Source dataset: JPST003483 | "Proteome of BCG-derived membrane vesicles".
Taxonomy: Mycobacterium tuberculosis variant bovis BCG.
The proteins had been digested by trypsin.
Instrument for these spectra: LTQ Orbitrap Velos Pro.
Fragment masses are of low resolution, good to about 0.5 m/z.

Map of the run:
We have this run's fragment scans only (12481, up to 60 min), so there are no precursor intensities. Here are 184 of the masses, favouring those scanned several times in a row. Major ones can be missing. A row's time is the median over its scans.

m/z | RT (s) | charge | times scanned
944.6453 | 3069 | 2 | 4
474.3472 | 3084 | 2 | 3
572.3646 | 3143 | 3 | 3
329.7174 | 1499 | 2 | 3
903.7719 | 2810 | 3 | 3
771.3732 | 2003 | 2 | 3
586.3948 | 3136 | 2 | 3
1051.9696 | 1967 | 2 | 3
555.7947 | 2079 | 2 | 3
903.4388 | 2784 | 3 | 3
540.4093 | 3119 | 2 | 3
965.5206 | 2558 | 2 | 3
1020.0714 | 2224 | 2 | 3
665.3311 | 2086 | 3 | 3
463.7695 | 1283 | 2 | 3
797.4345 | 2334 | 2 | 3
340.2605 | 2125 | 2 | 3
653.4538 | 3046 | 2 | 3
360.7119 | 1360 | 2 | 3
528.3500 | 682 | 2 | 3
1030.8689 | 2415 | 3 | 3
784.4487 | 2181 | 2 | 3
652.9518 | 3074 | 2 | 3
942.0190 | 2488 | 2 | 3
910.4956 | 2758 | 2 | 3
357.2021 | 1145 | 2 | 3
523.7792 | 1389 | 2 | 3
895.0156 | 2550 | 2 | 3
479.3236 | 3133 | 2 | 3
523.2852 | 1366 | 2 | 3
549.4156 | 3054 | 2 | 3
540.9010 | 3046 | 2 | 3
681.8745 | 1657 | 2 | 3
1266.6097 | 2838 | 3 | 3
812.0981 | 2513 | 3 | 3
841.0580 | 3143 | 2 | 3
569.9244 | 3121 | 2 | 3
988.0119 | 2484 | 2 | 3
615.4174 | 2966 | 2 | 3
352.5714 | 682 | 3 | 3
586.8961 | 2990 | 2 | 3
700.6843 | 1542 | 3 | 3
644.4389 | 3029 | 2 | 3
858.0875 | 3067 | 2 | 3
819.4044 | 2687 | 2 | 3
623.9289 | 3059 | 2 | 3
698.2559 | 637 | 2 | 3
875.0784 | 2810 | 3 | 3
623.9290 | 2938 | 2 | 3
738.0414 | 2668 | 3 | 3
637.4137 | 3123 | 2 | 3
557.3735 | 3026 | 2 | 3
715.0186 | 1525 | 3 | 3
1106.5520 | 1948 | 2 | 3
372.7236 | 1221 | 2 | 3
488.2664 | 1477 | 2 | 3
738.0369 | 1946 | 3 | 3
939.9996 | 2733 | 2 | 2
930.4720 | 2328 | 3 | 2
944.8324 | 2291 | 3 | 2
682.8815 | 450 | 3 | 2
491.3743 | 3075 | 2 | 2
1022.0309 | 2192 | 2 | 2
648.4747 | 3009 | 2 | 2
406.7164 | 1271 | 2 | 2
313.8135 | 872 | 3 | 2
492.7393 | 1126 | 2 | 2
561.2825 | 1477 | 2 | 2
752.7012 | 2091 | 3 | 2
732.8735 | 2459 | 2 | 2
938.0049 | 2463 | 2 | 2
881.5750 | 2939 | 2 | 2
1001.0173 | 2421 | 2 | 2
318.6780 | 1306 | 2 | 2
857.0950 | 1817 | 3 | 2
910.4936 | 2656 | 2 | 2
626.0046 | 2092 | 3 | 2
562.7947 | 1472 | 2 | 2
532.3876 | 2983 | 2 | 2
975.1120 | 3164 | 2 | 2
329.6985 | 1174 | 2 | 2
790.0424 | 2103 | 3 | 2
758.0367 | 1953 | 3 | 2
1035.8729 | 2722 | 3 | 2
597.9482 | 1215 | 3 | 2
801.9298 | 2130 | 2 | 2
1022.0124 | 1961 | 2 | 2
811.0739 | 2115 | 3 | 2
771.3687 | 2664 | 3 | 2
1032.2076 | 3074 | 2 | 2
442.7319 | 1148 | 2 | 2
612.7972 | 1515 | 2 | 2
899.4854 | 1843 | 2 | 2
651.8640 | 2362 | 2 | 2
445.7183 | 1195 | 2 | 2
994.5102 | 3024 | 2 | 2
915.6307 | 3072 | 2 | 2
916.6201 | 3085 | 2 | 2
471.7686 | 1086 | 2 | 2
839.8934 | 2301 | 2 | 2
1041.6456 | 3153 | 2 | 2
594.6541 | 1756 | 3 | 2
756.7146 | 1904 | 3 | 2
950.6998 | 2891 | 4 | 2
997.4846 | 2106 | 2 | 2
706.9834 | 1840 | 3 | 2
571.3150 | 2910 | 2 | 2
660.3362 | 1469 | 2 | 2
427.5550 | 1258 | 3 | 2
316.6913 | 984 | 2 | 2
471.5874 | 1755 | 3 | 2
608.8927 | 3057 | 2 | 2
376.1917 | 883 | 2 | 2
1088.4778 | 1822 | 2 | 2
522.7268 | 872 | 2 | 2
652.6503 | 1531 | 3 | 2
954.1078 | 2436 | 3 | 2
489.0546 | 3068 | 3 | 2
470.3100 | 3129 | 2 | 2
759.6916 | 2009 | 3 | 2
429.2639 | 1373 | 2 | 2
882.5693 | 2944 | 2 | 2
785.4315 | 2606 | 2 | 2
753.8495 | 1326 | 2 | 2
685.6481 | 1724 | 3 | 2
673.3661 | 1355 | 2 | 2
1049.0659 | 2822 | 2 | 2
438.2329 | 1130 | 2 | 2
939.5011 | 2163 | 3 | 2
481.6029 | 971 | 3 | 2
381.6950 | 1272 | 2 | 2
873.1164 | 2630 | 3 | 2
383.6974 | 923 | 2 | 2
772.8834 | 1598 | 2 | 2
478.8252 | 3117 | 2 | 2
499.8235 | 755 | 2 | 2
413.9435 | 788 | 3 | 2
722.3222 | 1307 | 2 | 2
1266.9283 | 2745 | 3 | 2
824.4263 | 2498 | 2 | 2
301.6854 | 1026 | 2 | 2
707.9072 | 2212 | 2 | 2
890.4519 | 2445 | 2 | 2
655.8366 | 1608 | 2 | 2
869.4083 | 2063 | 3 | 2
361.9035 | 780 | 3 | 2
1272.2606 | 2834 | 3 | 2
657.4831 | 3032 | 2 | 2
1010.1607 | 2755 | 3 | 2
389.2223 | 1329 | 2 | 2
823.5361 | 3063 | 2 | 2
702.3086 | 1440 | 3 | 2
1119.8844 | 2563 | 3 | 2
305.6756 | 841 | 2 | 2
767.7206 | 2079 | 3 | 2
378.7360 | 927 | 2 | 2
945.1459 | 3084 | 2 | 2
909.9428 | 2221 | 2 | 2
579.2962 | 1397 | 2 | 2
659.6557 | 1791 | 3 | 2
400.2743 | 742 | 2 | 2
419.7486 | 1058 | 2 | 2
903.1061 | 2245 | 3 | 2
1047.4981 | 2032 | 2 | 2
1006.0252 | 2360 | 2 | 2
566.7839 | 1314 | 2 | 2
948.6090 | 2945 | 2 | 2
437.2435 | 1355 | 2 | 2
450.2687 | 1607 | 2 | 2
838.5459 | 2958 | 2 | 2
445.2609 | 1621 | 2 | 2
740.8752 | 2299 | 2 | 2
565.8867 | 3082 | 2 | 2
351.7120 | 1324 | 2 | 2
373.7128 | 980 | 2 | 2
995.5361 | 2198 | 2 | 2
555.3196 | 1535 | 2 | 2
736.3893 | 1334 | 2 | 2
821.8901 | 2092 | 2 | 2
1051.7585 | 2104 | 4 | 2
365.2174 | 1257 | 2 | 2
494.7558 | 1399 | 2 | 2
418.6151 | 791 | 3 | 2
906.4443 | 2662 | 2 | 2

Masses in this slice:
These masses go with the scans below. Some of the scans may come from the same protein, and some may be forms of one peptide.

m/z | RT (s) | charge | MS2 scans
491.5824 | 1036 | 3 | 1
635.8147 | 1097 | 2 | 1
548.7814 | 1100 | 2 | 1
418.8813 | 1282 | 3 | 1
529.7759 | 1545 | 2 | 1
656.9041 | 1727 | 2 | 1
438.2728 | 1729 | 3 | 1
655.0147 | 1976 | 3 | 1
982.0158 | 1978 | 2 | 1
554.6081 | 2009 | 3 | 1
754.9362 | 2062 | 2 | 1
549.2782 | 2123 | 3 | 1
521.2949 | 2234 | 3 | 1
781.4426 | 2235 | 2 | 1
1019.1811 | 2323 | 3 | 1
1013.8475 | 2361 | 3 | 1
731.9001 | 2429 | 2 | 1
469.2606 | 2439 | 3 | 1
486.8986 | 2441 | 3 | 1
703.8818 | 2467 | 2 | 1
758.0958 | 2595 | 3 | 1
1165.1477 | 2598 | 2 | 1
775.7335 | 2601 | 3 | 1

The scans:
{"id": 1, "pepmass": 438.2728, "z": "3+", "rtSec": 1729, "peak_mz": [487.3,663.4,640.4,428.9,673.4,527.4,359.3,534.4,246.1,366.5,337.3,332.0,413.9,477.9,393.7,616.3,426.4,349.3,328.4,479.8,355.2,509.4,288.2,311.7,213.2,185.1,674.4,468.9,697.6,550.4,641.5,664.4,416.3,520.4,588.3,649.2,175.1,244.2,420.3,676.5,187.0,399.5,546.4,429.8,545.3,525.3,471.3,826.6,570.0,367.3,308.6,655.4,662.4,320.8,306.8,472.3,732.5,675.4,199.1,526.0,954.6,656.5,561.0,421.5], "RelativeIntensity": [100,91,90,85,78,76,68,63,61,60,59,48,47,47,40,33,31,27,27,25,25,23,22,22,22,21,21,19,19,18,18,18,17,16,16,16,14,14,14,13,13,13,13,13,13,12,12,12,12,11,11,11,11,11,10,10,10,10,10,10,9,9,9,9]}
Shortlist:
  KLIATIGEQLAR (near certain, 99%)
Annotation: 175.1 (y1 +R) | 246.1 (y2 +A) | 359.3 (y3 +L) | 487.3 (y4 +Q) | 244.2 (y4^2) | 616.3 (y5 +E) | 308.6 (y5^2) | 673.4 (y6 +G) | 393.7 (y7^2 +I) | 479.8 (y9^2 +AT) | 355.2 (b3 +KLI) | 426.4 (b4 +A) | 527.4 (b5 +T) | 640.4 (b6 +I) | 320.8 (b6^2) | 697.6 (b7 +G) | 349.3 (b7^2) | 826.6 (b8 +E) | 413.9 (b8^2) | 954.6 (b9 +Q) | 477.9 (b9^2) | 534.4 (b10^2 +L) | 570.0 (b11^2 +A) | 311.7 (b6-18^2) | 468.9 (b9-18^2) | 525.3 (b10-18^2) | 561.0 (b11-18^2) | 337.3 (y6^2 or b3-18) | 641.5 (b6 iso1) | 674.4 (y6 iso1)

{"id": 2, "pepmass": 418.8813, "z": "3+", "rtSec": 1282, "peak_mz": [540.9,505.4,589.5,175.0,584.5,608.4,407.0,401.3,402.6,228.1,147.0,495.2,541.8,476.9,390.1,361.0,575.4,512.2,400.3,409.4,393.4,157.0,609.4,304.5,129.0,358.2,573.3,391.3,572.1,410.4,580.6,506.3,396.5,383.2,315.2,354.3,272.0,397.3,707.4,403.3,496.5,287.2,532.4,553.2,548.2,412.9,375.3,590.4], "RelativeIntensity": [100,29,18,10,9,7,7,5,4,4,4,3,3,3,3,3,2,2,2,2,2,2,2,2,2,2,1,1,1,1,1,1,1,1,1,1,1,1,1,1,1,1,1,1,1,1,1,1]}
Shortlist:
  SSAGNMVIHGGPK (near certain, 99%)
Annotation: 495.2 (y5) | 608.4 (y6 +I) | 476.9 (y9^2 +NMV) | 505.4 (y10^2 +G) | 540.9 (y11^2 +A) | 361.0 (y11^3) | 584.5 (y12^2 +S) | 390.1 (y12^3) | 175.0 (b2 +SS) | 575.4 (y12-18^2) | 157.0 (b2-18) | 228.1 (b3-18) | 609.4 (y6 iso1)

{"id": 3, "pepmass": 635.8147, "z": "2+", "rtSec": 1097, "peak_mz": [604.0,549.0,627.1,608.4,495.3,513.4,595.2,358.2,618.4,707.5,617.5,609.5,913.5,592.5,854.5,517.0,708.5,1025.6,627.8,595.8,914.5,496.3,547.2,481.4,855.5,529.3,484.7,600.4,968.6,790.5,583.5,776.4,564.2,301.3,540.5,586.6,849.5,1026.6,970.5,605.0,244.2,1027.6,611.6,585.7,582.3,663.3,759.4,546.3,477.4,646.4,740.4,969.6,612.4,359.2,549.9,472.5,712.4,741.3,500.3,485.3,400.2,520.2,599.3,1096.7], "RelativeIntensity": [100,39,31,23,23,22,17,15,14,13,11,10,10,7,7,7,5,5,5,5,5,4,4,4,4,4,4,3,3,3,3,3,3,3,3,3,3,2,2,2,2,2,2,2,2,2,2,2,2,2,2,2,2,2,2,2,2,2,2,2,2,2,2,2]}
Compared with scan 2, this peptide measures about 15.99 Da heavier. The peaks in common include scan 2's y5 and y6. Shifted by that mass, divided by the ion's charge: that scan's y10^2 to 513.4, y11^2 to 549.0.
Shortlist:
  SSAGNM(+15.99)VIHGGPK (near certain, 99%)
Annotation: 244.2 (y2 +PK) | 301.3 (y3 +G) | 358.2 (y4 +G) | 495.3 (y5 +H) | 608.4 (y6 +I) | 707.5 (y7 +V) | 854.5 (y8 +M(+15.99)) | 968.6 (y9 +N) | 1025.6 (y10 +G) | 513.4 (y10^2) | 549.0 (y11^2 +A) | 564.2 (b6) | 663.3 (b7 +V) | 776.4 (b8 +I) | 913.5 (b9 +H) | 970.5 (b10 +G) | 477.4 (y5-18) | 400.2 (b5-17) | 546.3 (b6-18) | 547.2 (b6-17) | 759.4 (b8-17) | 627.1 (precursor-18^2) | 359.2 (y4 iso1) | 496.3 (y5 iso1) | 609.5 (y6 iso1) | 708.5 (y7 iso1) | 855.5 (y8 iso1) | 914.5 (b9 iso1) | 969.6 (y9 iso1) | 1026.6 (y10 iso1)

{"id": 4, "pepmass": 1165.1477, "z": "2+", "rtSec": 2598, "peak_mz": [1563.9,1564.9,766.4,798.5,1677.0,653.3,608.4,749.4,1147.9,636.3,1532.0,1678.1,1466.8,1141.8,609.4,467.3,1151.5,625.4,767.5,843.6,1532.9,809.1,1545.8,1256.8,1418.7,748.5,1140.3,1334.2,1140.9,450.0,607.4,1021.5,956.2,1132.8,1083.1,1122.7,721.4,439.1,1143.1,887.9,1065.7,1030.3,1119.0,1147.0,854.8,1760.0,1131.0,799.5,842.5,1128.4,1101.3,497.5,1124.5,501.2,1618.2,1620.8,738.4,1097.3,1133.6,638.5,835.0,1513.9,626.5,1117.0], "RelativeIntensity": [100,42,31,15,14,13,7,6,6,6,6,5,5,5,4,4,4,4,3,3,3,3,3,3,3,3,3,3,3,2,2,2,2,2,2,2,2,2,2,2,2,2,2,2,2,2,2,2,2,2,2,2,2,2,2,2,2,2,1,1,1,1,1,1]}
Shortlist:
  (+57.02)-APQLWLPPLDETIPLSAALAR (likely, 75%)
  anything else (long shot, 25%)
Annotation: 798.5 (y8) | 1141.8 (y11 +ETI) | 1256.8 (y12 +D) | 1466.8 (y14 +PL) | 1563.9 (y15 +P) | 1677.0 (y16 +L) | 467.3 (b4) | 653.3 (b5 +W) | 766.4 (b6 +L) | 1418.7 (b12) | 1545.8 (y15-18) | 636.3 (b5-17) | 748.5 (b6-18) | 749.4 (b6-17) | 625.4 (a5) | 767.5 (b6 iso1) | 799.5 (y8 iso1) | 1564.9 (y15 iso1) | 1678.1 (y16 iso1)

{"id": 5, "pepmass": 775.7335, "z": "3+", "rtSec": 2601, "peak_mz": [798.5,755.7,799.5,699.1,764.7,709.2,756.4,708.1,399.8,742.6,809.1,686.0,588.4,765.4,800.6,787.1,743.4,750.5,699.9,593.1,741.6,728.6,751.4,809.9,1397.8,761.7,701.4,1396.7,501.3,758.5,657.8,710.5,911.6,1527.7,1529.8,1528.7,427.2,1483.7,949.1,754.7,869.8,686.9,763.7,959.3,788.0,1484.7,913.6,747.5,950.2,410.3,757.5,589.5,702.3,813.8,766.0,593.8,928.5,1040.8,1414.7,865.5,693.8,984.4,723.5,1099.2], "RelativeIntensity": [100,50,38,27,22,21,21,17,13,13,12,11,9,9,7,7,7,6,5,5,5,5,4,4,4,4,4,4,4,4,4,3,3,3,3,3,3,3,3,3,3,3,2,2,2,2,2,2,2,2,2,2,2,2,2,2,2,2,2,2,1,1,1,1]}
Shortlist:
  APQLWLPPLDETIPLSAALAR + an iron(III) ion in place of three protons (+52.911 Da) (site open) (toss-up, 40%)
  anything else (toss-up, 60%)
Annotation: 501.3 (y5) | 588.4 (y6 +S) | 701.4 (y7 +L) | 798.5 (y8 +P) | 399.8 (y8^2) | 911.6 (y9 +I) | 809.1 (y15^2) | 410.3 (b4) | 709.2 (b6 +WL) | 593.1 (b10^2) | 708.1 (b12^2 +ET) | 1527.7 (b13 +I) | 764.7 (b13^2) | 1396.7 (b12-18) | 699.1 (b12-18^2) | 755.7 (b13-18^2) | 589.5 (y6 iso1) | 702.3 (y7 iso1) | 799.5 (y8 iso1) | 1528.7 (b13 iso1)

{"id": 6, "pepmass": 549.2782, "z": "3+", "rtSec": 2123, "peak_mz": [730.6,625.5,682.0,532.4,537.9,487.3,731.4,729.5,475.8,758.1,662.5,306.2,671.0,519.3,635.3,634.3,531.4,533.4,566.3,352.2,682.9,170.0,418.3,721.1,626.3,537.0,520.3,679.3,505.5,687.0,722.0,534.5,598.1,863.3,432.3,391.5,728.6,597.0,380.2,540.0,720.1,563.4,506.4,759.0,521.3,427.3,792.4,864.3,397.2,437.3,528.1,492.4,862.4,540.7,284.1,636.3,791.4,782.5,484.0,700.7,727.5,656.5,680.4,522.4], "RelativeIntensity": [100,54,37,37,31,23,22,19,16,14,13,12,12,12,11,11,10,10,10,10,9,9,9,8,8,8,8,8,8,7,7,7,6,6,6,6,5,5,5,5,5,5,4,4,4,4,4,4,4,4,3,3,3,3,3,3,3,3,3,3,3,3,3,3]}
Shortlist:
  WPLGEIDRPFEMR (near certain, 99%)
Annotation: 306.2 (y2 +MR) | 679.3 (y5 +PFE) | 418.3 (y6^2 +R) | 532.4 (y8^2 +ID) | 625.5 (y10^2 +GE) | 682.0 (y11^2 +L) | 730.6 (y12^2 +P) | 487.3 (y12^3) | 284.1 (b2 +WP) | 671.0 (b11^2) | 680.4 (y5 iso1)

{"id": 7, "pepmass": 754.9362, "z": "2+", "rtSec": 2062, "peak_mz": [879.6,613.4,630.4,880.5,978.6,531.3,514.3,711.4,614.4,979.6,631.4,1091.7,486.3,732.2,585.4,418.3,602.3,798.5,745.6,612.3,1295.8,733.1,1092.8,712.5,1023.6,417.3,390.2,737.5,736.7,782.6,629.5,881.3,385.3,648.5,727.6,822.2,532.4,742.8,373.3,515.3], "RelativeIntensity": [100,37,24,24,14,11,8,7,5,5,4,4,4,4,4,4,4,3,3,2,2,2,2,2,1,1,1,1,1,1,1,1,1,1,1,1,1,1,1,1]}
Shortlist:
  (+57.02)-GVGFLVPAPGATPIR (likely, 65%)
  anything else (long shot, 35%)
Annotation: 385.3 (y3 +PIR) | 486.3 (y4 +T) | 614.4 (y6 +GA) | 711.4 (y7 +P) | 879.6 (y9 +PA) | 978.6 (y10 +V) | 1091.7 (y11 +L) | 1295.8 (y13 +GF) | 418.3 (b4) | 531.3 (b5 +L) | 630.4 (b6 +V) | 798.5 (b8 +PA) | 1023.6 (b11 +PGA) | 514.3 (b5-17) | 612.3 (b6-18) | 613.4 (b6-17) | 602.3 (a6) | 515.3 (b5-17 iso1) | 532.4 (b5 iso1) | 631.4 (b6 iso1) | 712.5 (y7 iso1) | 880.5 (y9 iso1) | 979.6 (y10 iso1) | 1092.8 (y11 iso1)

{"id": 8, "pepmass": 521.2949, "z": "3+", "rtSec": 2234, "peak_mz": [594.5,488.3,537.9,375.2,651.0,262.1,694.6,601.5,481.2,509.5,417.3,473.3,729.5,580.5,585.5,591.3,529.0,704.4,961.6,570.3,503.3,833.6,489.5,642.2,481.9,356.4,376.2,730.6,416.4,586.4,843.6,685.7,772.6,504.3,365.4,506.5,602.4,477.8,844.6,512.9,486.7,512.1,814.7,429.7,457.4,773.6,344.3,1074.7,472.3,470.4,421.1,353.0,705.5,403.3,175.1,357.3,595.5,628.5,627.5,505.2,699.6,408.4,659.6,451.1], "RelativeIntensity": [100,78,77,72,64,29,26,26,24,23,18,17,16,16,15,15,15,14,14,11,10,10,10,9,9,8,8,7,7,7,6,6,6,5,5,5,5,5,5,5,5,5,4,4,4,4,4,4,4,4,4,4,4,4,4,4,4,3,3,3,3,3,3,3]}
Shortlist:
  RTFGELEQLLLSR (near certain, 99%)
Annotation: 175.1 (y1 +R) | 262.1 (y2 +S) | 375.2 (y3 +L) | 488.3 (y4 +L) | 601.5 (y5 +L) | 729.5 (y6 +Q) | 365.4 (y6^2) | 429.7 (y7^2 +E) | 591.3 (b5) | 704.4 (b6 +L) | 353.0 (b6^2) | 833.6 (b7 +E) | 417.3 (b7^2) | 961.6 (b8 +Q) | 481.2 (b8^2) | 537.9 (b9^2 +L) | 594.5 (b10^2 +L) | 651.0 (b11^2 +L) | 470.4 (y4-18) | 356.4 (y6-18^2) | 529.0 (b9-18^2) | 585.5 (b10-18^2) | 694.6 (b12^2 or y12-18^2) | 376.2 (y3 iso1) | 489.5 (y4 iso1) | 602.4 (y5 iso1) | 705.5 (b6 iso1) | 730.6 (y6 iso1)

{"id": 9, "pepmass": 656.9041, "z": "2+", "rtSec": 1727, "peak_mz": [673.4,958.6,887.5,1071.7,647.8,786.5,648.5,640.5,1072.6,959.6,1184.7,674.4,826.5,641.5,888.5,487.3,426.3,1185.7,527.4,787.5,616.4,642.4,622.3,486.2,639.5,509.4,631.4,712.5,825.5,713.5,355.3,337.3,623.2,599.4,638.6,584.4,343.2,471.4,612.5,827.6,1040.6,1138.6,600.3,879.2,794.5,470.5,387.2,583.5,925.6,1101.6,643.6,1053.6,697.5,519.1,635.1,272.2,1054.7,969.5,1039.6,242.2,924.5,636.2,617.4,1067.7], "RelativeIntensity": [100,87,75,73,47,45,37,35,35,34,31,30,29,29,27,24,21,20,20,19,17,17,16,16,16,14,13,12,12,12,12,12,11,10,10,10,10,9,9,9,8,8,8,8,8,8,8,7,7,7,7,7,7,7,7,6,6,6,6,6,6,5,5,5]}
Same neutral mass as scan 1, at another charge and at about the same time. The peaks in common include that scan's b4, b5, b6, b7, b8, y4, y5 and y6.
Shortlist:
  KLIATIGEQLAR (near certain, 99%)
Annotation: 487.3 (y4) | 616.4 (y5 +E) | 673.4 (y6 +G) | 786.5 (y7 +I) | 887.5 (y8 +T) | 958.6 (y9 +A) | 1071.7 (y10 +I) | 1184.7 (y11 +L) | 242.2 (b2 +KL) | 355.3 (b3 +I) | 426.3 (b4 +A) | 527.4 (b5 +T) | 640.5 (b6 +I) | 697.5 (b7 +G) | 826.5 (b8 +E) | 1067.7 (b10 +QL) | 1138.6 (b11 +A) | 599.4 (y5-17) | 1053.6 (y10-18) | 337.3 (b3-18) | 509.4 (b5-18) | 612.5 (a6) | 647.8 (precursor-18^2) | 617.4 (y5 iso1) | 674.4 (y6 iso1) | 787.5 (y7 iso1) | 827.6 (b8 iso1) | 888.5 (y8 iso1) | 959.6 (y9 iso1) | 1072.6 (y10 iso1) | 1185.7 (y11 iso1)

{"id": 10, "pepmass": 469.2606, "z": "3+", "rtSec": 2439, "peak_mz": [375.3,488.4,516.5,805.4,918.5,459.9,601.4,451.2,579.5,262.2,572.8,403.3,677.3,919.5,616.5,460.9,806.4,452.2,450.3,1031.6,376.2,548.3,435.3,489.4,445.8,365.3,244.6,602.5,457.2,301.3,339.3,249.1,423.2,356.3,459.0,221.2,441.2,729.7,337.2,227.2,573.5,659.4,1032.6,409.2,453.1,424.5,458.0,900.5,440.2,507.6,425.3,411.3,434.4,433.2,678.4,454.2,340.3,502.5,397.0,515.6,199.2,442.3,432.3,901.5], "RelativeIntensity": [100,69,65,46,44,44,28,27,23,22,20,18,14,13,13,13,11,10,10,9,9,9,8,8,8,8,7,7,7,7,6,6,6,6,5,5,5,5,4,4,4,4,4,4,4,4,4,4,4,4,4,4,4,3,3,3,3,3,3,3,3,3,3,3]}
Against scan 8, this peptide measures about 156.10 Da lighter. The peaks in common include scan 8's y2, y3, y4, y5 and y6^2. Moved by the same mass, divided by the ion's charge: scan 8's b5 to 435.3 (b4 here), b6 to 548.3 (b5 here), b7 to 677.3 (b6 here), b7^2 to 339.3 (b6^2 here), b8 to 805.4 (b7 here).
Shortlist:
  TFGELEQLLLSR (near certain, 99%)
Annotation: 262.2 (y2 +SR) | 375.3 (y3 +L) | 488.4 (y4 +L) | 601.4 (y5 +L) | 301.3 (y5^2) | 365.3 (y6^2 +Q) | 579.5 (y10^2) | 249.1 (b2 +TF) | 435.3 (b4 +GE) | 548.3 (b5 +L) | 677.3 (b6 +E) | 339.3 (b6^2) | 805.4 (b7 +Q) | 403.3 (b7^2) | 918.5 (b8 +L) | 459.9 (b8^2) | 1031.6 (b9 +L) | 516.5 (b9^2) | 572.8 (b10^2 +L) | 616.5 (b11^2 +S) | 900.5 (b8-18) | 221.2 (a2) | 376.2 (y3 iso1) | 489.4 (y4 iso1) | 602.5 (y5 iso1) | 678.4 (b6 iso1) | 806.4 (b7 iso1) | 919.5 (b8 iso1) | 1032.6 (b9 iso1)

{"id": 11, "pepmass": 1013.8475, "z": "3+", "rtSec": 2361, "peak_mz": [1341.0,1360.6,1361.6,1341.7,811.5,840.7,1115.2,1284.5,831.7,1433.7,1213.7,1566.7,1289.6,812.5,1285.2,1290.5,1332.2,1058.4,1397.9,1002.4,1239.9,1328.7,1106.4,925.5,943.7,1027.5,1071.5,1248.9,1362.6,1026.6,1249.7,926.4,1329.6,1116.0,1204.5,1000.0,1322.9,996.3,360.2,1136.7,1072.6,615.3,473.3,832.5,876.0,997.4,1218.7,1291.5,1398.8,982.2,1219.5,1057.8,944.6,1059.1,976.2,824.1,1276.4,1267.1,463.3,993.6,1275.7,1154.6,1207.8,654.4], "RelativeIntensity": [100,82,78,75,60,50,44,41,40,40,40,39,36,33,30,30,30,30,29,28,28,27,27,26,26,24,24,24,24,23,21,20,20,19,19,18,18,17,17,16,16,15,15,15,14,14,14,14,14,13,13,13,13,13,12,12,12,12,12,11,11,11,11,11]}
Shortlist:
  GLTMAAEHFLFAAPELDAQTNPVAAINAR (near certain, 99%)
Annotation: 360.2 (y3 +NAR) | 473.3 (y4 +I) | 615.3 (y6 +AA) | 925.5 (y9 +NPV) | 463.3 (y9^2) | 1026.6 (y10 +T) | 1154.6 (y11 +Q) | 840.7 (y16^2) | 876.0 (y17^2 +A) | 1071.5 (b10) | 1218.7 (b11 +F) | 1289.6 (b12 +A) | 1360.6 (b13 +A) | 943.7 (b18^2) | 1058.4 (b20^2 +QT) | 1248.9 (b24^2) | 1284.5 (b25^2 +A) | 1341.0 (b26^2 +I) | 1397.9 (b27^2 +N) | 1433.7 (b28^2 +A) | 976.2 (y19-18^2) | 811.5 (y8 or b8) | 1115.2 (y21^2 or b21^2) | 1072.6 (b10 iso1) | 1290.5 (b12 iso1) | 1361.6 (b13 iso1)

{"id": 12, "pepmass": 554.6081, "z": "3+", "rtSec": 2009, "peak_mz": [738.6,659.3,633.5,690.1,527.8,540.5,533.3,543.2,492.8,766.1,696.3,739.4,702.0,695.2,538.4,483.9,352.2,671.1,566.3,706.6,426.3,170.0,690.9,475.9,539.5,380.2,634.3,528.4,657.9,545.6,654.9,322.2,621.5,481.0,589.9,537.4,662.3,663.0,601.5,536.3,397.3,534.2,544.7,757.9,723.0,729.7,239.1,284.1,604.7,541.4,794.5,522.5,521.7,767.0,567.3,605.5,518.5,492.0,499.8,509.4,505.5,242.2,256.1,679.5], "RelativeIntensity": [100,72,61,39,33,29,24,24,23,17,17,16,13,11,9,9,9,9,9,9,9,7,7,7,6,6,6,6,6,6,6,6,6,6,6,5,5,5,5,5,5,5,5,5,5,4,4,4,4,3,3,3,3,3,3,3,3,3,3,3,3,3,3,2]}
Relative to scan 6, the neutral mass is about 15.99 Da heavier. The peaks in common include that scan's b2 and b11^2. Shifted by that mass, divided by the ion's charge: scan 6's y2 to 322.2, y5 to 695.2, y6^2 to 426.3, y8^2 to 540.5, y10^2 to 633.5.
Shortlist:
  WPLGEIDRPFEM(+15.99)R (near certain, 99%)
Annotation: 322.2 (y2 +M(+15.99)R) | 695.2 (y5 +PFE) | 426.3 (y6^2 +R) | 483.9 (y7^2 +D) | 540.5 (y8^2 +I) | 633.5 (y10^2 +GE) | 690.1 (y11^2 +L) | 738.6 (y12^2 +P) | 492.8 (y12^3) | 284.1 (b2 +WP) | 696.3 (b6) | 671.1 (b11^2) | 256.1 (a2)

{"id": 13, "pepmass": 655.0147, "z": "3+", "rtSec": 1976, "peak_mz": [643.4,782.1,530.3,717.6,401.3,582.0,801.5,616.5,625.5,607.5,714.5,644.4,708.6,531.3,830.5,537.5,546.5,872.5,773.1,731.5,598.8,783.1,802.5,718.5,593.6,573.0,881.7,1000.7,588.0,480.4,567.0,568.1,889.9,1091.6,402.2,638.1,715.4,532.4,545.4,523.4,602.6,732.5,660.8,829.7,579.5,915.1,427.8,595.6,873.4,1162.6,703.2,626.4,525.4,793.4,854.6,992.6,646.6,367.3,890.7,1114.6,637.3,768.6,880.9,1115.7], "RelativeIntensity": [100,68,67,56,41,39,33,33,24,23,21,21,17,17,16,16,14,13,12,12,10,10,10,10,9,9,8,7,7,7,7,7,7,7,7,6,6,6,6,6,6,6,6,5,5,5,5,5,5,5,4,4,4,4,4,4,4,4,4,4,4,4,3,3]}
Shortlist:
  ALQDLAHVGSVASALEPER (near certain, 99%)
Annotation: 401.3 (y3 +PER) | 530.3 (y4 +E) | 643.4 (y5 +L) | 714.5 (y6 +A) | 801.5 (y7 +S) | 872.5 (y8 +A) | 768.6 (y15^2) | 593.6 (y17^3 +QD) | 992.6 (b10) | 1091.6 (b11 +V) | 546.5 (b11^2) | 1162.6 (b12 +A) | 582.0 (b12^2) | 625.5 (b13^2 +S) | 717.6 (b15^2 +AL) | 782.1 (b16^2 +E) | 598.8 (y12-18^2) | 731.5 (b7-18) | 537.5 (b11-18^2) | 573.0 (b12-18^2) | 616.5 (b13-18^2) | 708.6 (b15-18^2) | 773.1 (b16-18^2) | 830.5 (b8-18 or b17^2) | 402.2 (y3 iso1) | 531.3 (y4 iso1) | 644.4 (y5 iso1) | 715.4 (y6 iso1) | 802.5 (y7 iso1) | 873.4 (y8 iso1)

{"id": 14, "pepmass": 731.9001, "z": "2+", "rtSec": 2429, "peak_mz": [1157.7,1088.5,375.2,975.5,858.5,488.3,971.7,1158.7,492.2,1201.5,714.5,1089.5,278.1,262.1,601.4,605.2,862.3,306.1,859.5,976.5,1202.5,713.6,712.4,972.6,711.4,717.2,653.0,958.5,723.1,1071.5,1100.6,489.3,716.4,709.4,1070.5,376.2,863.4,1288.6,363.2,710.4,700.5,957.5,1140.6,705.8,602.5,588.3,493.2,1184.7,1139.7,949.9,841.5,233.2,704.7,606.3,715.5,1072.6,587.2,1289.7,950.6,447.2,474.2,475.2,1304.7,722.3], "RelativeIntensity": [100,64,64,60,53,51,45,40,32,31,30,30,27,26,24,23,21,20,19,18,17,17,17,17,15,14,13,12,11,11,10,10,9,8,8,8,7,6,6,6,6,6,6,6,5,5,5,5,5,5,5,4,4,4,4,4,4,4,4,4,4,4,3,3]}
Relative to scan 10, this peptide measures about 57.03 Da heavier. Shared peaks include that scan's y2, y3, y4 and y5. Shifted by that mass: scan 10's b2 to 306.1, b4 to 492.2, b5 to 605.2, b7 to 862.3, b8 to 975.5.
Shortlist:
  (+57.02)-TFGELEQLLLSR (likely, 70%)
  anything else (long shot, 30%)
Annotation: 262.1 (y2 +SR) | 375.2 (y3 +L) | 488.3 (y4 +L) | 601.4 (y5 +L) | 858.5 (y7 +EQ) | 971.7 (y8 +L) | 1100.6 (y9 +E) | 1157.7 (y10 +G) | 1304.7 (y11 +F) | 653.0 (y11^2) | 306.1 (b2 +(+57.02)-TF) | 363.2 (b3 +G) | 492.2 (b4 +E) | 605.2 (b5 +L) | 862.3 (b7 +EQ) | 975.5 (b8 +L) | 1088.5 (b9 +L) | 1201.5 (b10 +L) | 1288.6 (b11 +S) | 711.4 (y6-18) | 712.4 (y6-17) | 841.5 (y7-17) | 1139.7 (y10-18) | 1140.6 (y10-17) | 474.2 (b4-18) | 587.2 (b5-18) | 588.3 (b5-17) | 716.4 (b6-18) | 957.5 (b8-18) | 958.5 (b8-17) | 1070.5 (b9-18) | 1071.5 (b9-17) | 1184.7 (b10-17) | 278.1 (a2) | 723.1 (precursor-18^2) | 376.2 (y3 iso1) | 489.3 (y4 iso1) | 493.2 (b4 iso1) | 602.5 (y5 iso1) | 606.3 (b5 iso1) | 859.5 (y7 iso1) | 863.4 (b7 iso1) | 972.6 (y8 iso1) | 976.5 (b8 iso1) | 1072.6 (b9-17 iso1) | 1089.5 (b9 iso1) | 1158.7 (y10 iso1) | 1202.5 (b10 iso1) | 1289.7 (b11 iso1)

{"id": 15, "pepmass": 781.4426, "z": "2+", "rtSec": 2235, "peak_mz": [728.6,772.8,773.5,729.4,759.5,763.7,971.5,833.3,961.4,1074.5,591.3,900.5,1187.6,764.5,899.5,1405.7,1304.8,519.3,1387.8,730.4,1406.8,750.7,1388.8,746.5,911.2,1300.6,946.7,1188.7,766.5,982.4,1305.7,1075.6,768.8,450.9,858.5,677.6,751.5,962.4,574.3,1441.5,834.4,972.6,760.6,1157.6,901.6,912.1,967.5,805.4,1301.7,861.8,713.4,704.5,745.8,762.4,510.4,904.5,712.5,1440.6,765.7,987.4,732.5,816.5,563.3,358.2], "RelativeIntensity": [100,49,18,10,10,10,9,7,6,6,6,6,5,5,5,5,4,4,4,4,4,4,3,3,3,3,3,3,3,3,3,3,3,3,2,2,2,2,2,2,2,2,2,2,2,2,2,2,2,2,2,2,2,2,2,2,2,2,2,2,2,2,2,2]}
The same neutral mass as scan 8, at another charge and at about the same time. Recurring here: scan 8's b5, b7, b8 and y6.
Shortlist:
  RTFGELEQLLLSR (near certain, 99%)
Annotation: 729.4 (y6) | 858.5 (y7 +E) | 971.5 (y8 +L) | 1157.6 (y10 +GE) | 1304.8 (y11 +F) | 1405.7 (y12 +T) | 591.3 (b5) | 833.3 (b7 +LE) | 961.4 (b8 +Q) | 1074.5 (b9 +L) | 1187.6 (b10 +L) | 1300.6 (b11 +L) | 574.3 (b5-17) | 772.8 (precursor-18^2) | 730.4 (y6 iso1) | 834.4 (b7 iso1) | 962.4 (b8 iso1) | 972.6 (y8 iso1) | 1075.6 (b9 iso1) | 1188.7 (b10 iso1) | 1301.7 (b11 iso1) | 1305.7 (y11 iso1) | 1406.8 (y12 iso1)

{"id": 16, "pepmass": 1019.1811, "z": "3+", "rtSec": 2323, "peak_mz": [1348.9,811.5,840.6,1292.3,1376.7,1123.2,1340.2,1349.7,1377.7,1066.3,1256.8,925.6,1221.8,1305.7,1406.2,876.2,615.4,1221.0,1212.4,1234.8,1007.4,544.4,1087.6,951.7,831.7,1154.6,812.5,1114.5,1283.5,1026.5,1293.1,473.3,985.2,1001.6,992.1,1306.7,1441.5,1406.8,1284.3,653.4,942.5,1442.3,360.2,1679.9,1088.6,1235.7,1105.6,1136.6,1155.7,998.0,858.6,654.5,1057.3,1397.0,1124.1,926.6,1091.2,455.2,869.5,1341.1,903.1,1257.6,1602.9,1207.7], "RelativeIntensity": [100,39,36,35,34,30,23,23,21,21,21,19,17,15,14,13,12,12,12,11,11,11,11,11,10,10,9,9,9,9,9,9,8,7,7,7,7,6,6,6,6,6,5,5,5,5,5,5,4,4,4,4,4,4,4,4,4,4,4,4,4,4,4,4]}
Against scan 11, this peptide measures about 16.00 Da heavier. Shared peaks include that scan's y3, y4, y6, y9, y10, y11, y16^2 and y17^2. Moved by the same mass, divided by the ion's charge: that scan's b10 to 1087.6, b12 to 1305.7, b13 to 1376.7, b18^2 to 951.7, b20^2 to 1066.3.
Shortlist:
  GLTM(+15.99)AAEHFLFAAPELDAQTNPVAAINAR (near certain, 99%)
Annotation: 360.2 (y3 +NAR) | 473.3 (y4 +I) | 544.4 (y5 +A) | 615.4 (y6 +A) | 811.5 (y8 +PV) | 925.6 (y9 +N) | 1026.5 (y10 +T) | 1154.6 (y11 +Q) | 1679.9 (y16) | 840.6 (y16^2) | 876.2 (y17^2 +A) | 985.2 (y19^2 +FA) | 1087.6 (b10) | 1305.7 (b12 +FA) | 653.4 (b12^2) | 1376.7 (b13 +A) | 1602.9 (b15 +PE) | 858.6 (b16^2 +L) | 951.7 (b18^2 +DA) | 1066.3 (b20^2 +QT) | 1123.2 (b21^2 +N) | 1221.0 (b23^2 +PV) | 1256.8 (b24^2 +A) | 1292.3 (b25^2 +A) | 1348.9 (b26^2 +I) | 1406.2 (b27^2 +N) | 1441.5 (b28^2 +A) | 1136.6 (y11-18) | 1207.7 (y12-18) | 831.7 (y16-18^2) | 942.5 (b18-18^2) | 1212.4 (b23-18^2) | 1283.5 (b25-18^2 or y24^2) | 1340.2 (b26-17^2 or b26-18^2) | 812.5 (y8 iso1) | 926.6 (y9 iso1) | 1088.6 (b10 iso1) | 1155.7 (y11 iso1) | 1306.7 (b12 iso1) | 1377.7 (b13 iso1)

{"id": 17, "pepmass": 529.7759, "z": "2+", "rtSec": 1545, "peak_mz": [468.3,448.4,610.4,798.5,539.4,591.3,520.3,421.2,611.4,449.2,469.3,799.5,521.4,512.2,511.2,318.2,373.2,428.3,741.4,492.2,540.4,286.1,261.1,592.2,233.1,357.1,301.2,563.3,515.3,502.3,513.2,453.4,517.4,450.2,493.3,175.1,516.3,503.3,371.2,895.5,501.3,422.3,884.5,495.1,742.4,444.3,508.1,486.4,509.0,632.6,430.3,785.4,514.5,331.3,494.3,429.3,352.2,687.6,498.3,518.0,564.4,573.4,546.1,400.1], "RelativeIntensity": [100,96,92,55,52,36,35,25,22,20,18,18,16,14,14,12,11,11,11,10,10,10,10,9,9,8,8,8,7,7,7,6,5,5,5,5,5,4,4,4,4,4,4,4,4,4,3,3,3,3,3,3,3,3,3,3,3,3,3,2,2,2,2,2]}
Shortlist:
  YPGMAAPPVR (near certain, 99%)
Annotation: 175.1 (y1 +R) | 371.2 (y3 +PV) | 468.3 (y4 +P) | 539.4 (y5 +A) | 610.4 (y6 +A) | 741.4 (y7 +M) | 798.5 (y8 +G) | 895.5 (y9 +P) | 448.4 (y9^2) | 261.1 (b2 +YP) | 318.2 (b3 +G) | 449.2 (b4 +M) | 520.3 (b5 +A) | 591.3 (b6 +A) | 785.4 (b8 +PP) | 884.5 (b9 +V) | 502.3 (b5-18) | 233.1 (a2) | 421.2 (a4) | 563.3 (a6) | 469.3 (y4 iso1) | 521.4 (b5 iso1) | 540.4 (y5 iso1) | 592.2 (b6 iso1) | 611.4 (y6 iso1) | 742.4 (y7 iso1) | 799.5 (y8 iso1)

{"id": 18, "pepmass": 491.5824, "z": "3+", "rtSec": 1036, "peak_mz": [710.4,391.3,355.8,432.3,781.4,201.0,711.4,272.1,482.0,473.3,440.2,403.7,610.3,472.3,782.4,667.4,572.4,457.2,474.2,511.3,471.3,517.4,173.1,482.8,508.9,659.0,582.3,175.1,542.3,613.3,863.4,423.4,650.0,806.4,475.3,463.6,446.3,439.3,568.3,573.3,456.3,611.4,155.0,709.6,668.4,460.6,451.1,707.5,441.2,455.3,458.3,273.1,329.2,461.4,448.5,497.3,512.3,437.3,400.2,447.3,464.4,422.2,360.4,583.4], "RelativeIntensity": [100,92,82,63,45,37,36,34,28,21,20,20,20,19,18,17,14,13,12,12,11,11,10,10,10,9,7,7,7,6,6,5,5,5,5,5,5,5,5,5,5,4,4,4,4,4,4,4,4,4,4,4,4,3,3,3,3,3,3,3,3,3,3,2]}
Shortlist:
  RPADAVPH(+57.02)DQPGR (likely, 65%)
  anything else (long shot, 35%)
Annotation: 175.1 (y1 +R) | 329.2 (y3 +PG) | 457.2 (y4 +Q) | 863.4 (y7 +PH(+57.02)D) | 432.3 (y7^2) | 482.0 (y8^2 +V) | 517.4 (y9^2 +A) | 659.0 (y12^2 +PAD) | 440.2 (b4) | 511.3 (b5 +A) | 508.9 (b9^2) | 439.3 (y4-18) | 572.4 (y5 or b10^2) | 610.3 (b6 or y11^2) | 441.2 (b4 iso1) | 458.3 (y4 iso1) | 512.3 (b5 iso1)

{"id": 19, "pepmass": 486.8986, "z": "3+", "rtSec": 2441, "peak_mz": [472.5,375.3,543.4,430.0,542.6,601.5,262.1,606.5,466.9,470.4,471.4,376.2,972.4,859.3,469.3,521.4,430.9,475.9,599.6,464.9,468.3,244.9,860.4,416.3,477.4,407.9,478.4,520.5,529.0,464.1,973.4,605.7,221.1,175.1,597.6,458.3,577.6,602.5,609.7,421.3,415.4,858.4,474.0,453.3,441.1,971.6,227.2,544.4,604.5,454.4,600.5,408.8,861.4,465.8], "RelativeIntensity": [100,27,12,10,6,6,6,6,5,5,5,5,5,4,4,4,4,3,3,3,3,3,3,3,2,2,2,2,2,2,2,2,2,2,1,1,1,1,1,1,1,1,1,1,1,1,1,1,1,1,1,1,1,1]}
Compared with scan 10, this peptide measures about 52.91 Da heavier. The peaks in common include that scan's y2, y3 and y5. Moved by the same mass, divided by the ion's charge: that scan's b10^2 to 599.6.
Shortlist:
  TFGELEQLLLSR, carrying an iron(III) ion in place of three protons (+52.911 Da) at an undetermined site (very likely, 90%)
Annotation: 262.1 (y2 +SR) | 375.3 (y3 +L) | 601.5 (y5 +LL) | 599.6 (b10^2) | 470.4 (y4-18) | 430.0 (y7^2 or b7^2) | 376.2 (y3 iso1) | 602.5 (y5 iso1)

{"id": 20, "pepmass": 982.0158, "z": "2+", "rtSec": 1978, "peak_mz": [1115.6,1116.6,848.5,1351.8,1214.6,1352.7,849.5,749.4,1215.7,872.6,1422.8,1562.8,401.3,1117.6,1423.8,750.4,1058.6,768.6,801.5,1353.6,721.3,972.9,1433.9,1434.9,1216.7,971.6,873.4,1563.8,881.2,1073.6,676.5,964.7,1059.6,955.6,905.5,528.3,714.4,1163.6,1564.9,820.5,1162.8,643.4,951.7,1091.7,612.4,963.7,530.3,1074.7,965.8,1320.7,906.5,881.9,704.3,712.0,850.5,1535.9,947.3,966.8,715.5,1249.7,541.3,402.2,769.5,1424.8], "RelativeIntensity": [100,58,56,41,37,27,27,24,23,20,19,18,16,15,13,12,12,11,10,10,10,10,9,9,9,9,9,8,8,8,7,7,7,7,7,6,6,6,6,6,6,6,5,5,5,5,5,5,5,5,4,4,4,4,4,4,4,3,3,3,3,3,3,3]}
The same neutral mass as scan 13, in a different charge state and at about the same time. The peaks in common include scan 13's b12, y3, y4, y5, y6, y7, y8 and y15^2.
Shortlist:
  ALQDLAHVGSVASALEPER (near certain, 99%)
Annotation: 401.3 (y3 +PER) | 530.3 (y4 +E) | 643.4 (y5 +L) | 714.4 (y6 +A) | 801.5 (y7 +S) | 872.6 (y8 +A) | 971.6 (y9 +V) | 1058.6 (y10 +S) | 1115.6 (y11 +G) | 1214.6 (y12 +V) | 1351.8 (y13 +H) | 676.5 (y13^2) | 1422.8 (y14 +A) | 712.0 (y14^2) | 1535.9 (y15 +L) | 768.6 (y15^2) | 541.3 (b5) | 612.4 (b6 +A) | 749.4 (b7 +H) | 848.5 (b8 +V) | 905.5 (b9 +G) | 1091.7 (b11 +SV) | 1162.8 (b12 +A) | 1249.7 (b13 +S) | 1320.7 (b14 +A) | 1433.9 (b15 +L) | 1562.8 (b16 +E) | 881.2 (y17-18^2) | 1073.6 (b11-18) | 721.3 (a7) | 820.5 (a8) | 972.9 (precursor-18^2) | 402.2 (y3 iso1) | 715.5 (y6 iso1) | 750.4 (b7 iso1) | 849.5 (b8 iso1) | 873.4 (y8 iso1) | 906.5 (b9 iso1) | 1059.6 (y10 iso1) | 1116.6 (y11 iso1) | 1215.7 (y12 iso1) | 1352.7 (y13 iso1) | 1423.8 (y14 iso1) | 1434.9 (b15 iso1) | 1563.8 (b16 iso1)

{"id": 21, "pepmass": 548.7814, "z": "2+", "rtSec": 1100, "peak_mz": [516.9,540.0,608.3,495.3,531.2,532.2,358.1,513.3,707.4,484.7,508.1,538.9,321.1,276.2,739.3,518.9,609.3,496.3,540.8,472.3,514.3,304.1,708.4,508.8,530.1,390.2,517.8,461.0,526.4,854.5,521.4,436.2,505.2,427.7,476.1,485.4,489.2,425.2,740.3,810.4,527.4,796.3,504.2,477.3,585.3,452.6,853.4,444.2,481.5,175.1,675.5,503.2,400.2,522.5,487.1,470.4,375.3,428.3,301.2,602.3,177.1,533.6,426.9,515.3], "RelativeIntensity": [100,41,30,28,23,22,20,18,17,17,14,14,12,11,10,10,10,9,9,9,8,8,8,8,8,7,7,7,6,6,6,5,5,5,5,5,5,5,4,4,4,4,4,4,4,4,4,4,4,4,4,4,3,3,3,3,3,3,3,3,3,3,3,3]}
Compared with scan 3, the neutral mass is about 174.07 Da lighter. Shared peaks include scan 3's y3, y4, y5, y6, y7, y8 and y10^2. Shifted by that mass: that scan's b6 to 390.2 (b4 here), b7 to 489.2 (b5 here), b8 to 602.3 (b6 here), b9 to 739.3 (b7 here), b10 to 796.3 (b8 here).
Shortlist:
  AGNM(+15.99)VIHGGPK (near certain, 99%)
Annotation: 301.2 (y3 +GPK) | 358.1 (y4 +G) | 495.3 (y5 +H) | 608.3 (y6 +I) | 707.4 (y7 +V) | 854.5 (y8 +M(+15.99)) | 484.7 (y9^2 +N) | 513.3 (y10^2 +G) | 390.2 (b4) | 489.2 (b5 +V) | 602.3 (b6 +I) | 739.3 (b7 +H) | 796.3 (b8 +G) | 853.4 (b9 +G) | 472.3 (b5-17) | 585.3 (b6-17) | 540.0 (precursor-18^2) | 496.3 (y5 iso1) | 609.3 (y6 iso1) | 708.4 (y7 iso1) | 740.3 (b7 iso1)

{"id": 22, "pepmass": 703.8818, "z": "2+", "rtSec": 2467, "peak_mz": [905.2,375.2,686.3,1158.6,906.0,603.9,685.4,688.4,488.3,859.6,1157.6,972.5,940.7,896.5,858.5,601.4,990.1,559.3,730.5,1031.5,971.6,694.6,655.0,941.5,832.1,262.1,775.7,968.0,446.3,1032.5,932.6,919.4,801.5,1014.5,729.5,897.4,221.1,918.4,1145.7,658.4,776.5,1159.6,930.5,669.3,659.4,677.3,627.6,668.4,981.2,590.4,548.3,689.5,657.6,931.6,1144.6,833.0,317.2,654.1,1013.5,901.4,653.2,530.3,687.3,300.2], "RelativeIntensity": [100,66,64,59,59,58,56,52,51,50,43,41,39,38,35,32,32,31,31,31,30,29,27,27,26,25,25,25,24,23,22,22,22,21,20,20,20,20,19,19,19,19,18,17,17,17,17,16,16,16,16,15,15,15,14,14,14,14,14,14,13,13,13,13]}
Against scan 10, the neutral mass is about 0.99 Da heavier. Shared peaks include scan 10's b5, b6, y2, y3, y4 and y5.
Shortlist:
  TFGELEQ(+0.98)LLLSR (very likely, 85%)
  TFGELEQLLLSR at M+1 (long shot, 15%)
The 1 Da shift has two readings: isotope or deamidation.
Annotation, assuming the first: 262.1 (y2 +SR) | 375.2 (y3 +L) | 488.3 (y4 +L) | 601.4 (y5 +L) | 730.5 (y6 +Q(+0.98)) | 859.6 (y7 +E) | 972.5 (y8 +L) | 1158.6 (y10 +GE) | 548.3 (b5) | 677.3 (b6 +E) | 919.4 (b8 +Q(+0.98)L) | 1145.7 (b10 +LL) | 530.3 (b5-18) | 901.4 (b8-18) | 1014.5 (b9-18) | 221.1 (a2) | 1159.6 (y10 iso1)

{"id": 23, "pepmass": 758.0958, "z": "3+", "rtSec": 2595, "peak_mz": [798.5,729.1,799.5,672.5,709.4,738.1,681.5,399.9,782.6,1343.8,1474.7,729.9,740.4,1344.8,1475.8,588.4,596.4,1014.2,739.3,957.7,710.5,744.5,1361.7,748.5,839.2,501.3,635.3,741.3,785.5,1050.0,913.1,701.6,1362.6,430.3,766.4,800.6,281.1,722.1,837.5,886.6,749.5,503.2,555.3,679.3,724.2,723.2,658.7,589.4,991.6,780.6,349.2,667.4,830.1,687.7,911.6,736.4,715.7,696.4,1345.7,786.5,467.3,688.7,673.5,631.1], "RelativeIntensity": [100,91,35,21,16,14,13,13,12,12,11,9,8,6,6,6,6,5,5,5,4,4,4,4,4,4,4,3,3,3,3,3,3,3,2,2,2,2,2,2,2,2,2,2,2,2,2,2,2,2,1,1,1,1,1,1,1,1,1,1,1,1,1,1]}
Shortlist:
  APQLWLPPLDETIPLSAALAR (very likely, 90%)
Annotation: 430.3 (y4) | 501.3 (y5 +A) | 588.4 (y6 +S) | 701.6 (y7 +L) | 798.5 (y8 +P) | 399.9 (y8^2) | 782.6 (y15^2) | 839.2 (y16^2 +L) | 596.4 (b5) | 709.4 (b6 +L) | 1361.7 (b12) | 681.5 (b12^2) | 1474.7 (b13 +I) | 738.1 (b13^2) | 886.6 (b16^2 +PLS) | 957.7 (b18^2 +AA) | 1014.2 (b19^2 +L) | 1343.8 (b12-18) | 672.5 (b12-18^2) | 729.1 (b13-18^2) | 913.1 (b17-18^2) | 589.4 (y6 iso1) | 710.5 (b6 iso1) | 799.5 (y8 iso1) | 1344.8 (b12-18 iso1) | 1362.6 (b12 iso1) | 1475.8 (b13 iso1)

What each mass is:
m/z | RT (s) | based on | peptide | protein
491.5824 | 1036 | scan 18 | RPADAVPH(+57.02)DQPGR (uncertain) | eccC3, if the peptide is right
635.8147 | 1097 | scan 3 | SSAGNM(+15.99)VIHGGPK | eccC3
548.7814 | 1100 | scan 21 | AGNM(+15.99)VIHGGPK | eccC3
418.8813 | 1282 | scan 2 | SSAGNMVIHGGPK | eccC3
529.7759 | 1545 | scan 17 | YPGMAAPPVR | eccC3
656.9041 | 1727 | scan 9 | KLIATIGEQLAR | eccC3
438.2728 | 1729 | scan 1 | KLIATIGEQLAR | eccC3
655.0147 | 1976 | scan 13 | ALQDLAHVGSVASALEPER | eccC3
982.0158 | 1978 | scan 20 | ALQDLAHVGSVASALEPER | eccC3
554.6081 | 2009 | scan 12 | WPLGEIDRPFEM(+15.99)R | eccC3
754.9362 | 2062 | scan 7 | (+57.02)-GVGFLVPAPGATPIR (uncertain) | eccC3, if the peptide is right
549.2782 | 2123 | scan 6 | WPLGEIDRPFEMR | eccC3
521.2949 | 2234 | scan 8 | RTFGELEQLLLSR | eccC3
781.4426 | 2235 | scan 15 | RTFGELEQLLLSR | eccC3
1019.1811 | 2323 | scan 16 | GLTM(+15.99)AAEHFLFAAPELDAQTNPVAAINAR | eccC3
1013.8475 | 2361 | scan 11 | GLTMAAEHFLFAAPELDAQTNPVAAINAR | eccC3
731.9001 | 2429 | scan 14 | (+57.02)-TFGELEQLLLSR (uncertain) | eccC3, if the peptide is right
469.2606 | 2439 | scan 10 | TFGELEQLLLSR | eccC3
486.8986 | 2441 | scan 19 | TFGELEQLLLSR with an iron(III) ion in place of three protons (+52.911 Da) (unlocalised) | eccC3
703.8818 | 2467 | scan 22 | TFGELEQ(+0.98)LLLSR | eccC3
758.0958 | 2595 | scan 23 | APQLWLPPLDETIPLSAALAR | eccC3
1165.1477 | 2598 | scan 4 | (+57.02)-APQLWLPPLDETIPLSAALAR (uncertain) | eccC3, if the peptide is right
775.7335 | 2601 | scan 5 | APQLWLPPLDETIPLSAALAR with an iron(III) ion in place of three protons (+52.911 Da); the site is not settled (only a guess) | eccC3, if the peptide is right

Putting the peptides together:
- Scans 1, 2, 3, 6, 8, 9, 10, 11, 12, 13, 15, 16, 17, 19, 20, 21, 22 and 23: 10 peptides of ESX-3 secretion system protein EccC3 (eccC3, P9WNA9). These scans cover residues 752-763, 768-788, 798-810, 820-832, 869-887, 890-902 and 1022-1060 of its 1330 residues. Scans 4, 5, 7, 14 and 18 may belong here too.